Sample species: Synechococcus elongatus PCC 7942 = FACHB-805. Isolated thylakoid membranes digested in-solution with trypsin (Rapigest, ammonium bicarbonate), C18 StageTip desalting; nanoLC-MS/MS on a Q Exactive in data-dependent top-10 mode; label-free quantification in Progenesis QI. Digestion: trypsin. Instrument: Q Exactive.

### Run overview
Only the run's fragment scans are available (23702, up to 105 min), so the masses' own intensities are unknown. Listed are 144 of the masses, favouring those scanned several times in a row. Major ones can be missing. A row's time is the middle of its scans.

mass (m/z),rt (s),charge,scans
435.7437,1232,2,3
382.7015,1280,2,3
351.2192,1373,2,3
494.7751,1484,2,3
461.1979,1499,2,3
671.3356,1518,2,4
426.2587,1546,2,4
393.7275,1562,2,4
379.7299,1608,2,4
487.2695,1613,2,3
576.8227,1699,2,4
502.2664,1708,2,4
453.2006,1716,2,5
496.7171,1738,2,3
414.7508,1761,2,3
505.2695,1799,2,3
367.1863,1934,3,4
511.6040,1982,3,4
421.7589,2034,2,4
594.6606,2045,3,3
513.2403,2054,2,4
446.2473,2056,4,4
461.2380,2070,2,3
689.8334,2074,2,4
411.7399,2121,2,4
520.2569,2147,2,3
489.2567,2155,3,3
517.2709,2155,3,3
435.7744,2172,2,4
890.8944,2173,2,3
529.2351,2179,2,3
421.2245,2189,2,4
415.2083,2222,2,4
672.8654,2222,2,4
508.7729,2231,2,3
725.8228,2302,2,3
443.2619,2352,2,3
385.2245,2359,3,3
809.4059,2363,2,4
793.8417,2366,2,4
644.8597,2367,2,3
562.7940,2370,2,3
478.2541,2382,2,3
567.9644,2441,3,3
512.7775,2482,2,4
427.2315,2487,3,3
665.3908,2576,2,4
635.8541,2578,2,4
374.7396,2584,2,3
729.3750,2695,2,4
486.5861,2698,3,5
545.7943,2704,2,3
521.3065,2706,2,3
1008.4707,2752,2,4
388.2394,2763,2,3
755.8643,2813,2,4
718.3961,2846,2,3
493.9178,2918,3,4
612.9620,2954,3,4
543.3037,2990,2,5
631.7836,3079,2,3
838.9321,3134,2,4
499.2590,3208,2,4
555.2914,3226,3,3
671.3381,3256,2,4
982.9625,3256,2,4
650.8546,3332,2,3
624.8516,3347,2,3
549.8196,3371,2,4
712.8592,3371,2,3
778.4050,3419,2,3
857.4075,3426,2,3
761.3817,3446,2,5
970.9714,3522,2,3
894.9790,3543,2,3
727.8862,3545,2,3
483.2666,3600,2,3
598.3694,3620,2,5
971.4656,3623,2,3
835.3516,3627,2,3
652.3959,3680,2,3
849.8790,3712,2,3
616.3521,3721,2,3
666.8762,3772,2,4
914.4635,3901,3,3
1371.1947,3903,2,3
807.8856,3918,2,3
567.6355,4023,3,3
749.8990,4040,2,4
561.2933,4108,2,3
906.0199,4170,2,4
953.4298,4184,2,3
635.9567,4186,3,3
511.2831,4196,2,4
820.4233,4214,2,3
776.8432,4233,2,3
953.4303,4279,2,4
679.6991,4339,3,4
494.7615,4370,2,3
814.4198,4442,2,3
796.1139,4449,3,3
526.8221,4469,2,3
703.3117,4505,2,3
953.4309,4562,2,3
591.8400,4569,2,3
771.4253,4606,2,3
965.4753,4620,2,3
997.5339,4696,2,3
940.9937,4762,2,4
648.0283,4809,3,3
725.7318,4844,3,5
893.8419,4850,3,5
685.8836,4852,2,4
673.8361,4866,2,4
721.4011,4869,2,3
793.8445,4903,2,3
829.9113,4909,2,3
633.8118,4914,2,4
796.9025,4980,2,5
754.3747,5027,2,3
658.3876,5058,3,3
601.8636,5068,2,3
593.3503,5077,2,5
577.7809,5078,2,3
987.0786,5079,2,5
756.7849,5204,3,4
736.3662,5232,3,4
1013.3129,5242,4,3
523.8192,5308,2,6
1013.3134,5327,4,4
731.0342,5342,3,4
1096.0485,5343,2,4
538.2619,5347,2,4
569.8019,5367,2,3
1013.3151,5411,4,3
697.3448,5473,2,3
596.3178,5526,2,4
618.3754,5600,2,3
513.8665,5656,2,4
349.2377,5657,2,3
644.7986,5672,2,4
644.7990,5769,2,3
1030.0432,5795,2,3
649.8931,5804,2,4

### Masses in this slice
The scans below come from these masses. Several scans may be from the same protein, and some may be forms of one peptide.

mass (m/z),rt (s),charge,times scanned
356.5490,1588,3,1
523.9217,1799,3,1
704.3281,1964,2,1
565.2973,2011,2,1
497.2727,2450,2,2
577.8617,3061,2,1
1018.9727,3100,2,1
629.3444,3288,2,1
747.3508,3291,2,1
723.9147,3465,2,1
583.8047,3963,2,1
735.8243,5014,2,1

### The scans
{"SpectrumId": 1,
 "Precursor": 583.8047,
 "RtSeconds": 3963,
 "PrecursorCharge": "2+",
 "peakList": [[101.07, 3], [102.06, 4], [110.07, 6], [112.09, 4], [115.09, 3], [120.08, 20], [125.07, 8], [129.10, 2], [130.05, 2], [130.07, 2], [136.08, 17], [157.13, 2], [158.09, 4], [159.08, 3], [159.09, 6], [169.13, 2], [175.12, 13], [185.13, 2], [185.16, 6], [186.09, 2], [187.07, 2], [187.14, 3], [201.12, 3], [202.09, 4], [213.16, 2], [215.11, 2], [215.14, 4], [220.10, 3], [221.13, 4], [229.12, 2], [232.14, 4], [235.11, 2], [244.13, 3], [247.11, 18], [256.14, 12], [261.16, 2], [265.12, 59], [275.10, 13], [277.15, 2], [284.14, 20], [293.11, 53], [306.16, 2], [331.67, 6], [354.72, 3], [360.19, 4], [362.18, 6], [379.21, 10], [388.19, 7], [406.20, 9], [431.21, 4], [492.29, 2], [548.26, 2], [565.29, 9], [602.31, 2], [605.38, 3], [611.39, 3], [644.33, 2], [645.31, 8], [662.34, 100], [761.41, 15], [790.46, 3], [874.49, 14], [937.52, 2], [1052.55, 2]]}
Putative IDs: {"EYLVPWFGR": 0.99}
Protein: Transcriptional regulator, XRE family (Synpcc7942_1919, Q31LX0)
Fragment assignments:
m/z 102.06: a1
m/z 112.09: immonium R-NH3
m/z 120.08: immonium F
m/z 136.08: immonium Y
m/z 158.09: y1-NH3
m/z 159.09: immonium W
m/z 175.12: y1
m/z 185.16: int LV-CO
m/z 213.16: int LV
m/z 215.11: y2-NH3
m/z 232.14: y2
m/z 256.14: int PW-CO
m/z 265.12: a2
m/z 275.10: b2-H2O
m/z 277.15: int YL
m/z 284.14: int PW
m/z 293.11: b2
m/z 331.67: y5++
m/z 362.18: y3-NH3
m/z 379.21: y3
m/z 388.19: b3-H2O
m/z 406.20: b3
m/z 431.21: int PWF
m/z 548.26: y4-NH3
m/z 565.29: y4
m/z 645.31: y5-NH3
m/z 662.34: y5
m/z 761.41: y6
m/z 874.49: y7

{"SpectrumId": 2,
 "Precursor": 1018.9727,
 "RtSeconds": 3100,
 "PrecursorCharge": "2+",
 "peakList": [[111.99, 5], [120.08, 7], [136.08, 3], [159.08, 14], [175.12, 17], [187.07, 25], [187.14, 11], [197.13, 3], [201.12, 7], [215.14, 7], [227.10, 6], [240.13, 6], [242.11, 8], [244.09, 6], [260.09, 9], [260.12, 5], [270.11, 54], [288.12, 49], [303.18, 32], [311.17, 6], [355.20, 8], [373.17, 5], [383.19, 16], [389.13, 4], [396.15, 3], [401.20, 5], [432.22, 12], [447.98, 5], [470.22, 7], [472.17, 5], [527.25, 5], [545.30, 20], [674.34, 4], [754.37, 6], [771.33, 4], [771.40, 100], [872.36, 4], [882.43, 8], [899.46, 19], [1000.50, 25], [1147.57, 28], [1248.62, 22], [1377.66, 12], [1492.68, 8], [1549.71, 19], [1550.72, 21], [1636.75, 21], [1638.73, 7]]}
Putative IDs: {"DATLSGDETFTQPELEQR": 0.99}
Protein: Transcriptional regulator, XRE family (Synpcc7942_1919, Q31LX0)
Fragment assignments:
m/z 120.08: immonium F
m/z 159.08: a2
m/z 175.12: y1
m/z 187.07: b2
m/z 187.14: int TL-CO
m/z 197.13: int TL-H2O
m/z 201.12: int LS
m/z 215.14: int TL
m/z 227.10: int PE
m/z 260.09: int SGD
m/z 260.12: a3
m/z 270.11: b3-H2O
m/z 288.12: b3
m/z 303.18: y2
m/z 373.17: int LSGD
m/z 383.19: b4-H2O
m/z 389.13: int SGDE
m/z 401.20: b4
m/z 432.22: y3
m/z 470.22: b5-H2O
m/z 527.25: b6-H2O
m/z 545.30: y4
m/z 674.34: y5
m/z 754.37: y6-NH3
m/z 771.40: y6
m/z 872.36: b9-H2O
m/z 882.43: y7-NH3
m/z 899.46: y7
m/z 1000.50: y8
m/z 1147.57: y9
m/z 1248.62: y10
m/z 1377.66: y11
m/z 1492.68: y12
m/z 1549.71: y13
m/z 1550.72: y13 M+1
m/z 1636.75: y14

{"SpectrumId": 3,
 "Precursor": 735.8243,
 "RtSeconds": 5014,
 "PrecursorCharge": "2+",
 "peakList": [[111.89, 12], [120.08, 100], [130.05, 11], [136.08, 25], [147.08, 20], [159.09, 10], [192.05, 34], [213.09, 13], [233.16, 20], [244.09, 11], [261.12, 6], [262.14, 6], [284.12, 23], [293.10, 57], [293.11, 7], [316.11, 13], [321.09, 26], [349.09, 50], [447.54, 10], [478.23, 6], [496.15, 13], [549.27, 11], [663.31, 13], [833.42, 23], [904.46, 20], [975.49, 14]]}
Putative IDs: unknown

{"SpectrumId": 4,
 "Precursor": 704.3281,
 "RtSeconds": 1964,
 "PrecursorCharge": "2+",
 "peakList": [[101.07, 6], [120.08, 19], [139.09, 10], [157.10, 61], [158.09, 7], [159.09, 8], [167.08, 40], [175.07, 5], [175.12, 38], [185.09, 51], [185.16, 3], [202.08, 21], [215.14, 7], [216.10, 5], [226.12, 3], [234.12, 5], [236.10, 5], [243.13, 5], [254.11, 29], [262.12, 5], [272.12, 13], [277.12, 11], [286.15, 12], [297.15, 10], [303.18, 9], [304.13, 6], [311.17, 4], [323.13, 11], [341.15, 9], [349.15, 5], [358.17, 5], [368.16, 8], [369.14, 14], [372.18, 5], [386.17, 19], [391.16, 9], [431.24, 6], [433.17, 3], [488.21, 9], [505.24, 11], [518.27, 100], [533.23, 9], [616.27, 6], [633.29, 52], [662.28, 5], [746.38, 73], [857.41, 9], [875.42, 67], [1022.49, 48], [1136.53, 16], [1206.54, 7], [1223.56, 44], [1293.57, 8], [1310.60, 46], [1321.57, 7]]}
Putative IDs: {"PSSNFEIDSQQR": 0.99}
Protein: Transcriptional regulator, XRE family (Synpcc7942_1919, Q31LX0)
Fragment assignments:
m/z 101.07: immonium Q
m/z 120.08: immonium F
m/z 157.10: a2
m/z 158.09: y1-NH3
m/z 167.08: b2-H2O
m/z 175.07: int SS
m/z 175.12: y1
m/z 185.09: b2
m/z 202.08: int SN
m/z 215.14: int EI-CO
m/z 216.10: int SQ
m/z 234.12: int NF-CO
m/z 243.13: int EI
m/z 254.11: b3-H2O
m/z 262.12: int NF
m/z 272.12: b3
m/z 277.12: int FE
m/z 286.15: y2-NH3
m/z 303.18: y2
m/z 349.15: int SNF
m/z 358.17: a4
m/z 368.16: b4-H2O
m/z 369.14: b4-NH3
m/z 386.17: b4
m/z 391.16: int NFE
m/z 431.24: y3
m/z 505.24: a5
m/z 518.27: y4
m/z 533.23: b5
m/z 616.27: y5-NH3
m/z 633.29: y5
m/z 662.28: b6
m/z 746.38: y6
m/z 857.41: y7-H2O
m/z 875.42: y7
m/z 1022.49: y8
m/z 1136.53: y9
m/z 1206.54: y10-NH3
m/z 1223.56: y10
m/z 1293.57: y11-NH3
m/z 1310.60: y11

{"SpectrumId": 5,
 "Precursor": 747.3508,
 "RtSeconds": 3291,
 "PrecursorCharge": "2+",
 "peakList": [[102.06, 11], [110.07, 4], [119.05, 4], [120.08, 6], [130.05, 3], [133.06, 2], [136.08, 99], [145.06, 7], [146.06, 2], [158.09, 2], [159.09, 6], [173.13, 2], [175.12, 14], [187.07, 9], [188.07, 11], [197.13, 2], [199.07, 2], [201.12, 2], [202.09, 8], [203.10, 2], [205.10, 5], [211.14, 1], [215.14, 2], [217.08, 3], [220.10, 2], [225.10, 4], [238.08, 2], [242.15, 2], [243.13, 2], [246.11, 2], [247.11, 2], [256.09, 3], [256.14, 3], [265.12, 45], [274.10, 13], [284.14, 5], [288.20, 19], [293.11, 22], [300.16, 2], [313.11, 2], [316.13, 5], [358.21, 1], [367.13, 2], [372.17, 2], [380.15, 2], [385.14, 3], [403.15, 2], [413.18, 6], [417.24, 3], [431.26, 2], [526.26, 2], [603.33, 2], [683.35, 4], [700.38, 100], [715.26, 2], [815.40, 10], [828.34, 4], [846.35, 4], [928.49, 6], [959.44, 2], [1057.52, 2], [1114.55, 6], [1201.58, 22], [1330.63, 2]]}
Putative IDs: {"YESGEIDPWEIR": 0.99}
Protein: Transcriptional regulator, XRE family (Synpcc7942_1919, Q31LX0)
Fragment assignments:
m/z 102.06: immonium E
m/z 136.08: immonium Y
m/z 145.06: int SG
m/z 158.09: y1-NH3
m/z 159.09: immonium W
m/z 175.12: y1
m/z 187.07: int GE
m/z 199.07: int ES-H2O
m/z 215.14: int EI-CO
m/z 217.08: int ES
m/z 243.13: int EI
m/z 256.09: int ESG-H2O
m/z 256.14: int PW-CO
m/z 265.12: a2
m/z 274.10: int ESG
m/z 284.14: int PW
m/z 288.20: y2
m/z 293.11: b2
m/z 300.16: int GEI
m/z 316.13: int WE
m/z 380.15: b3
m/z 403.15: int ESGE
m/z 413.18: int PWE
m/z 417.24: y3
m/z 526.26: int PWEI
m/z 603.33: y4
m/z 683.35: y5-NH3
m/z 700.38: y5
m/z 815.40: y6
m/z 928.49: y7
m/z 1057.52: y8
m/z 1114.55: y9
m/z 1201.58: y10
m/z 1330.63: y11

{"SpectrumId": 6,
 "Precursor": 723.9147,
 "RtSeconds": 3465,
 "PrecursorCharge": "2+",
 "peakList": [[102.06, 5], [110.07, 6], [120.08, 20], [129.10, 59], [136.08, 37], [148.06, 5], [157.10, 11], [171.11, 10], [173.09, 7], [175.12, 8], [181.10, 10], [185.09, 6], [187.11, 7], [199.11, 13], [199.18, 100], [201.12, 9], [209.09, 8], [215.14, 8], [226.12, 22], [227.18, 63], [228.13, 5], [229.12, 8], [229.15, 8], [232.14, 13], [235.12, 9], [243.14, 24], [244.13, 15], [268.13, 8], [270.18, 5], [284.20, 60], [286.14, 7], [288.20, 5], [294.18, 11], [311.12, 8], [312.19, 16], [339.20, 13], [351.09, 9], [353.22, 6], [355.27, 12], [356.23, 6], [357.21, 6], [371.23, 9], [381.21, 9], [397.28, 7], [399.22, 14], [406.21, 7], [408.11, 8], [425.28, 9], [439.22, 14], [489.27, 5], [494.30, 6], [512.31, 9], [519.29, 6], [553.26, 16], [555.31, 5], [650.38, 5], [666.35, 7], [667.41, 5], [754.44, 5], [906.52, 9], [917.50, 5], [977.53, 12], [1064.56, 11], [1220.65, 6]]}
Putative IDs: {"LLGVSPTLINKYE": 0.99}
Protein: Transcriptional regulator, XRE family (Synpcc7942_1919, Q31LX0)
Fragment assignments:
m/z 102.06: immonium E
m/z 129.10: int GV-CO
m/z 136.08: immonium Y
m/z 148.06: y1
m/z 157.10: int GV
m/z 171.11: int LG
m/z 181.10: int PT-H2O
m/z 185.09: int SP
m/z 187.11: int VS
m/z 199.11: int PT
m/z 199.18: a2
m/z 215.14: int TL
m/z 226.12: int GVS-H2O
m/z 227.18: b2
m/z 228.13: int IN
m/z 243.14: int NK
m/z 244.13: int GVS
m/z 268.13: int SPT-H2O
m/z 270.18: int LGV
m/z 284.20: b3
m/z 286.14: int SPT
m/z 294.18: int PTL-H2O
m/z 311.12: y2
m/z 312.19: int PTL
m/z 356.23: int INK
m/z 357.21: int LGVS
m/z 381.21: y6-H2O++
m/z 399.22: int SPTL
m/z 406.21: int NKY
m/z 425.28: int PTLI
m/z 439.22: y3
m/z 489.27: y8++
m/z 519.29: int INKY
m/z 553.26: y4
m/z 650.38: b12++
m/z 666.35: y5
m/z 667.41: int PTLINK
m/z 977.53: y8
m/z 1064.56: y9
m/z 1220.65: y11

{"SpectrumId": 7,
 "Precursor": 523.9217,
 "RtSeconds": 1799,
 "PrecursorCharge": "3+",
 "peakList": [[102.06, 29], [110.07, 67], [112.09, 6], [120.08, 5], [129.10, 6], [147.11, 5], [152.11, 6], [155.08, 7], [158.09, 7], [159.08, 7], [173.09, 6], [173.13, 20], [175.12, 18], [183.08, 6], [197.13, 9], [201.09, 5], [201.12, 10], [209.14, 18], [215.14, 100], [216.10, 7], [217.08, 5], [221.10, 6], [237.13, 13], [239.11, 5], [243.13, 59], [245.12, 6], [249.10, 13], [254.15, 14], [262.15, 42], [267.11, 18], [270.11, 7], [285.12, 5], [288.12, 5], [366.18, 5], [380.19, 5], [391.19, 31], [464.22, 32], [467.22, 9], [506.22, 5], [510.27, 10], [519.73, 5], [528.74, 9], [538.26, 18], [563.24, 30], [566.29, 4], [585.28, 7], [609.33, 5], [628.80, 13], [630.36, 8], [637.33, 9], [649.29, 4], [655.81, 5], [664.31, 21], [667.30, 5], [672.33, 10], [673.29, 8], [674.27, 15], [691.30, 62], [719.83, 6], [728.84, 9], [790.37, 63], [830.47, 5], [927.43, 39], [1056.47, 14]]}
Putative IDs: {"LEASLEHVQGDESR": 0.99}
Protein: Transcriptional regulator, XRE family (Synpcc7942_1919, Q31LX0)
Fragment assignments:
m/z 102.06: immonium E
m/z 110.07: immonium H
m/z 112.09: immonium R-NH3
m/z 158.09: y1-NH3
m/z 159.08: int AS
m/z 173.09: int EA-CO
m/z 173.13: int SL-CO
m/z 175.12: y1
m/z 183.08: int EA-H2O
m/z 201.09: int EA
m/z 201.12: int SL
m/z 209.14: int HV-CO
m/z 215.14: a2
m/z 217.08: int ES
m/z 237.13: int HV
m/z 239.11: int EH-CO
m/z 243.13: b2
m/z 245.12: y2-NH3
m/z 249.10: int EH-H2O
m/z 262.15: y2
m/z 267.11: int EH
m/z 270.11: int EAS-H2O
m/z 288.12: int EAS
m/z 366.18: int EHV
m/z 380.19: int LEH
m/z 391.19: y3
m/z 464.22: y8++
m/z 467.22: int SLEH
m/z 506.22: y4
m/z 519.73: y9-H2O++
m/z 528.74: y9++
m/z 563.24: y5
m/z 585.28: y10++
m/z 628.80: y11++
m/z 664.31: y12++
m/z 673.29: y6-H2O
m/z 674.27: y6-NH3
m/z 691.30: y6
m/z 719.83: y13-H2O++
m/z 728.84: y13++
m/z 790.37: y7
m/z 927.43: y8
m/z 1056.47: y9

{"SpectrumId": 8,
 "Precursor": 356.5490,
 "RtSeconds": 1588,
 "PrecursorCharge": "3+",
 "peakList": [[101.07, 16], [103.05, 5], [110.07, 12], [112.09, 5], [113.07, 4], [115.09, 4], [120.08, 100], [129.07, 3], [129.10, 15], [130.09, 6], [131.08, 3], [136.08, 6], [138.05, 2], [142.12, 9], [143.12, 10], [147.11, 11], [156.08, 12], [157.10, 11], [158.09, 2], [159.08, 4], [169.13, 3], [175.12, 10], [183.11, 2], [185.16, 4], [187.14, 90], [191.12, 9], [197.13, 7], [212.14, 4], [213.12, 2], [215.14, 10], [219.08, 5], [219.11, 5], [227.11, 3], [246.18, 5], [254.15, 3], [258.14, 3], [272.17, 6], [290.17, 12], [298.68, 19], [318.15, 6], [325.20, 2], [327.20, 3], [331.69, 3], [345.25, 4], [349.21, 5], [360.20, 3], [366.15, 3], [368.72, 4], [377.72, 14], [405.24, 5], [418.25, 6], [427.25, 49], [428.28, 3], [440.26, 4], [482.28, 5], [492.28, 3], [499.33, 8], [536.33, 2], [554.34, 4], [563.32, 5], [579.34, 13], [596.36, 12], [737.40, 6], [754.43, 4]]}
Putative IDs: {"TIVGTPARPR": 0.99}
Protein: Large ribosomal subunit protein uL18 (rplR, Q31L22)
Fragment assignments:
m/z 112.09: immonium R-NH3
m/z 129.10: int VG-CO
m/z 131.08: int GT-CO
m/z 157.10: int VG
m/z 158.09: y1-NH3
m/z 159.08: int GT
m/z 175.12: y1
m/z 187.14: a2
m/z 197.13: b2-H2O
m/z 215.14: b2
m/z 258.14: int VGT
m/z 272.17: y2
m/z 290.17: y5-NH3++
m/z 298.68: y5++
m/z 325.20: int PAR
m/z 349.21: y6++
m/z 368.72: y7-H2O++
m/z 377.72: y7++
m/z 418.25: y8-H2O++
m/z 427.25: y8++
m/z 482.28: y4-NH3
m/z 579.34: y5-NH3
m/z 596.36: y5
m/z 737.40: y7-NH3
m/z 754.43: y7

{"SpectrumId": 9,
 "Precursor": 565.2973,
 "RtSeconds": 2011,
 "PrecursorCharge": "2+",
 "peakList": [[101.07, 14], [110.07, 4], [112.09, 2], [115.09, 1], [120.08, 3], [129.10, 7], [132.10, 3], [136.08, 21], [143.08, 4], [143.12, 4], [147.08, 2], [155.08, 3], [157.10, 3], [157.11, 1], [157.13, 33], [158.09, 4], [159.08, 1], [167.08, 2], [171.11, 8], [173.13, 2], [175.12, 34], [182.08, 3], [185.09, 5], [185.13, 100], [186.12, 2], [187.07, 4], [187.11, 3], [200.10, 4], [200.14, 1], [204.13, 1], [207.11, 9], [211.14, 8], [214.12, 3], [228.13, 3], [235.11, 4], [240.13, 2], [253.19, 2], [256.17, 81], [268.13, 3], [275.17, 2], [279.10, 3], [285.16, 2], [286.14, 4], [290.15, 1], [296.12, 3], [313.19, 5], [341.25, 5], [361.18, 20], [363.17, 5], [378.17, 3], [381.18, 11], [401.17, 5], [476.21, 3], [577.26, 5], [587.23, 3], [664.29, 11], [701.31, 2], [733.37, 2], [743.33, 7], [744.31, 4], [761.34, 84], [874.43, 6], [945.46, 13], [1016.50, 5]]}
Putative IDs: {"IAALPSTDADR": 0.99}
Protein: Transcriptional regulator, XRE family (Synpcc7942_1919, Q31LX0)
Fragment assignments:
m/z 112.09: immonium R-NH3
m/z 115.09: int AA-CO
m/z 143.08: int AA
m/z 157.10: int PS-CO
m/z 157.11: y1-H2O
m/z 157.13: a2
m/z 158.09: y1-NH3
m/z 159.08: int DA-CO
m/z 167.08: int PS-H2O
m/z 175.12: y1
m/z 185.09: int PS
m/z 185.13: b2
m/z 187.07: int DA
m/z 211.14: int LP
m/z 256.17: b3
m/z 268.13: int PST-H2O
m/z 286.14: int PST
m/z 290.15: y2
m/z 361.18: y3
m/z 381.18: y7++
m/z 401.17: int PSTD
m/z 476.21: y4
m/z 577.26: y5
m/z 587.23: int PSTDAD
m/z 664.29: y6
m/z 743.33: y7-H2O
m/z 744.31: y7-NH3
m/z 761.34: y7
m/z 874.43: y8
m/z 945.46: y9
m/z 1016.50: y10

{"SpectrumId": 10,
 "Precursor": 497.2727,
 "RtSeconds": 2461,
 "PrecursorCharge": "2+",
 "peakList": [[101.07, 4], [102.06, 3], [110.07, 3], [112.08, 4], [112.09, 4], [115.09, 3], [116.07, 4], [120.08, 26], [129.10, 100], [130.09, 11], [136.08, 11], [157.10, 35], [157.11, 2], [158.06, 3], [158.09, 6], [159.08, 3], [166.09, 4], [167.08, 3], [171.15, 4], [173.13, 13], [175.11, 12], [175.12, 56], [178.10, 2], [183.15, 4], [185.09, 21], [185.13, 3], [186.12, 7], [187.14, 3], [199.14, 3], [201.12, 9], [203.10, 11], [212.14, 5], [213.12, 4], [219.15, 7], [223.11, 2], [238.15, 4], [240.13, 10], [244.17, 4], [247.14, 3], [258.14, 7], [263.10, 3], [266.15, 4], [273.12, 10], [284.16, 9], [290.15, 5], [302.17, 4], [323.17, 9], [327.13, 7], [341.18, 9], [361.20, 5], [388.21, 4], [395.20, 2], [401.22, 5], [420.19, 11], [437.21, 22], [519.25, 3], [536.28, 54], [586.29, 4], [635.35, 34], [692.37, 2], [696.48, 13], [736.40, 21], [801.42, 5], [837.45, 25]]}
Putative IDs: {"GVTTVVFDR": 0.99}
Protein: Large ribosomal subunit protein uL18 (rplR, Q31L22)
Fragment assignments:
m/z 112.09: immonium R-NH3
m/z 120.08: immonium F
m/z 129.10: a2
m/z 157.10: b2
m/z 157.11: y1-H2O
m/z 158.09: y1-NH3
m/z 171.15: int VV-CO
m/z 173.13: int VT-CO
m/z 175.11: int TT-CO
m/z 175.12: y1
m/z 185.09: int TT-H2O
m/z 199.14: int VV
m/z 201.12: int VT
m/z 203.10: int TT
m/z 219.15: int VF-CO
m/z 240.13: b3-H2O
m/z 247.14: int VF
m/z 258.14: b3
m/z 263.10: int FD
m/z 273.12: y2-NH3
m/z 284.16: int VTT-H2O
m/z 290.15: y2
m/z 302.17: int VTT
m/z 341.18: b4-H2O
m/z 420.19: y3-NH3
m/z 437.21: y3
m/z 519.25: y4-NH3
m/z 536.28: y4
m/z 635.35: y5
m/z 736.40: y6
m/z 801.42: b8-H2O
m/z 837.45: y7

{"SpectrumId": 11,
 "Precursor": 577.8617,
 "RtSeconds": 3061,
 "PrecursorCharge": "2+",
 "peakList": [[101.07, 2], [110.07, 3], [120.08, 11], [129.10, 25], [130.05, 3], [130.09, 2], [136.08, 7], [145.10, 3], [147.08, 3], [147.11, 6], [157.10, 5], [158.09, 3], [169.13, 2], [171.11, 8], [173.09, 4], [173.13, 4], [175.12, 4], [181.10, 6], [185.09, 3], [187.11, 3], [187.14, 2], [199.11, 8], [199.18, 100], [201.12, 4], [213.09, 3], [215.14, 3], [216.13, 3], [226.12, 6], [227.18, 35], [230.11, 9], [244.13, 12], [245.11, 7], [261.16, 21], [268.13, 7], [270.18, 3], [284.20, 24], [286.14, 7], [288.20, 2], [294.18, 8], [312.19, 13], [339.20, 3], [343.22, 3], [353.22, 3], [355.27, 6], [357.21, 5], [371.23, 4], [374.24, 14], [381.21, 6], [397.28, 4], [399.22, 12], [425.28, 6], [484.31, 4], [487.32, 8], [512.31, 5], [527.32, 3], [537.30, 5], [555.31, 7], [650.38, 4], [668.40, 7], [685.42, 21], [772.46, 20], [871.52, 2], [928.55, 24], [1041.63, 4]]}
Against scan 6, the neutral mass is about 292.11 Da lighter. The peaks in common include scan 6's b2 and b3. Shifted by that mass, divided by the ion's charge: scan 6's y3 to 147.11 (y1 here), y4 to 261.16 (y2 here), y5 to 374.24 (y3 here), y8 to 685.42 (y6 here), y8++ to 343.22 (y6++ here).
Putative IDs: {"LLGVSPTLINK": 0.99}
Protein: Transcriptional regulator, XRE family (Synpcc7942_1919, Q31LX0)
Fragment assignments:
m/z 129.10: y1-H2O
m/z 130.09: y1-NH3
m/z 147.11: y1
m/z 157.10: int GV
m/z 171.11: int LG
m/z 181.10: int PT-H2O
m/z 185.09: int SP
m/z 187.11: int VS
m/z 187.14: int TL-CO
m/z 199.11: int PT
m/z 199.18: a2
m/z 215.14: int TL
m/z 227.18: b2
m/z 244.13: y2-NH3
m/z 261.16: y2
m/z 268.13: int SPT-H2O
m/z 270.18: int LGV
m/z 284.20: b3
m/z 286.14: int SPT
m/z 294.18: int PTL-H2O
m/z 312.19: int PTL
m/z 343.22: y6++
m/z 357.21: y3-NH3
m/z 374.24: y3
m/z 399.22: int SPTL
m/z 425.28: int PTLI
m/z 487.32: y4
m/z 512.31: y10-H2O++
m/z 650.38: b7-H2O
m/z 668.40: b7
m/z 685.42: y6
m/z 772.46: y7
m/z 871.52: y8
m/z 928.55: y9
m/z 1041.63: y10

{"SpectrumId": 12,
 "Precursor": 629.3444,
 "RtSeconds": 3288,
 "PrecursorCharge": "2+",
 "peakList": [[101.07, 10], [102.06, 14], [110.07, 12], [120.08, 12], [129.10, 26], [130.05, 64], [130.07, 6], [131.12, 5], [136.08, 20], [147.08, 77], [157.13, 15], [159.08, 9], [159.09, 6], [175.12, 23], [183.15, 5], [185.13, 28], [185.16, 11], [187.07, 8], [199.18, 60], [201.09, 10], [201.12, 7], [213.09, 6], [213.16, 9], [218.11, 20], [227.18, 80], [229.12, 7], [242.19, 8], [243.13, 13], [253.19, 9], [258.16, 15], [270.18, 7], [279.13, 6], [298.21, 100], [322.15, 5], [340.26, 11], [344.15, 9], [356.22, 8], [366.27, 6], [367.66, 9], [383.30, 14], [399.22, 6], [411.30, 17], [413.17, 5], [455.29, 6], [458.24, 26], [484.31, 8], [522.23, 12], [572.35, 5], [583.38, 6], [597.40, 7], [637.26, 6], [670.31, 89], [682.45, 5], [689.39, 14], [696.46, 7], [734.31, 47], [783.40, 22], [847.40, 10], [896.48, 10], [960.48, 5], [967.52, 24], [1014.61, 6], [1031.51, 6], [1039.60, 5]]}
Putative IDs: {"LLALLPDAEM[+15.9949]R": 0.90}
Protein: Transcriptional regulator, XRE family (Synpcc7942_1919, Q31LX0)
Fragment assignments:
m/z 102.06: immonium E
m/z 175.12: y1
m/z 199.18: a2
m/z 227.18: b2
m/z 258.16: y2-CH4SO
m/z 298.21: b3
m/z 322.15: y2
m/z 367.66: y6++
m/z 383.30: a4
m/z 411.30: b4
m/z 413.17: int PDAE
m/z 458.24: y4-CH4SO
m/z 522.23: y4
m/z 637.26: y5
m/z 670.31: y6-CH4SO
m/z 734.31: y6
m/z 783.40: y7-CH4SO
m/z 847.40: y7
m/z 896.48: y8-CH4SO
m/z 960.48: y8
m/z 967.52: y9-CH4SO
m/z 1031.51: y9

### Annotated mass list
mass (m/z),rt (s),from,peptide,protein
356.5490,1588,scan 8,TIVGTPARPR,rplR
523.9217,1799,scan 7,LEASLEHVQGDESR,"Transcriptional regulator, XRE family (Q31LX0)"
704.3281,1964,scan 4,PSSNFEIDSQQR,"Transcriptional regulator, XRE family (Q31LX0)"
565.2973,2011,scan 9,IAALPSTDADR,"Transcriptional regulator, XRE family (Q31LX0)"
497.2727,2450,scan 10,GVTTVVFDR,rplR
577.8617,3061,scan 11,LLGVSPTLINK,"Transcriptional regulator, XRE family (Q31LX0)"
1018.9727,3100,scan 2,DATLSGDETFTQPELEQR,"Transcriptional regulator, XRE family (Q31LX0)"
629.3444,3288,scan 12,LLALLPDAEM[+15.9949]R,"Transcriptional regulator, XRE family (Q31LX0)"
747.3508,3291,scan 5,YESGEIDPWEIR,"Transcriptional regulator, XRE family (Q31LX0)"
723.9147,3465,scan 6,LLGVSPTLINKYE,"Transcriptional regulator, XRE family (Q31LX0)"
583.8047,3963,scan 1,EYLVPWFGR,"Transcriptional regulator, XRE family (Q31LX0)"
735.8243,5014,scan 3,unknown,-

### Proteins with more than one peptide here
- Scans 1, 2, 4, 5, 6, 7, 9, 11 and 12: 9 peptides of Transcriptional regulator, XRE family (Synpcc7942_1919, Q31LX0). These scans cover residues 2-13, 54-76, 95-112, 130-152, 177-187 and 230-240 of its 253 residues.
- Scans 8 and 10: 2 peptides of Large ribosomal subunit protein uL18 (rplR, Q31L22). These scans cover residues 19-28 and 89-97 of its 120 residues.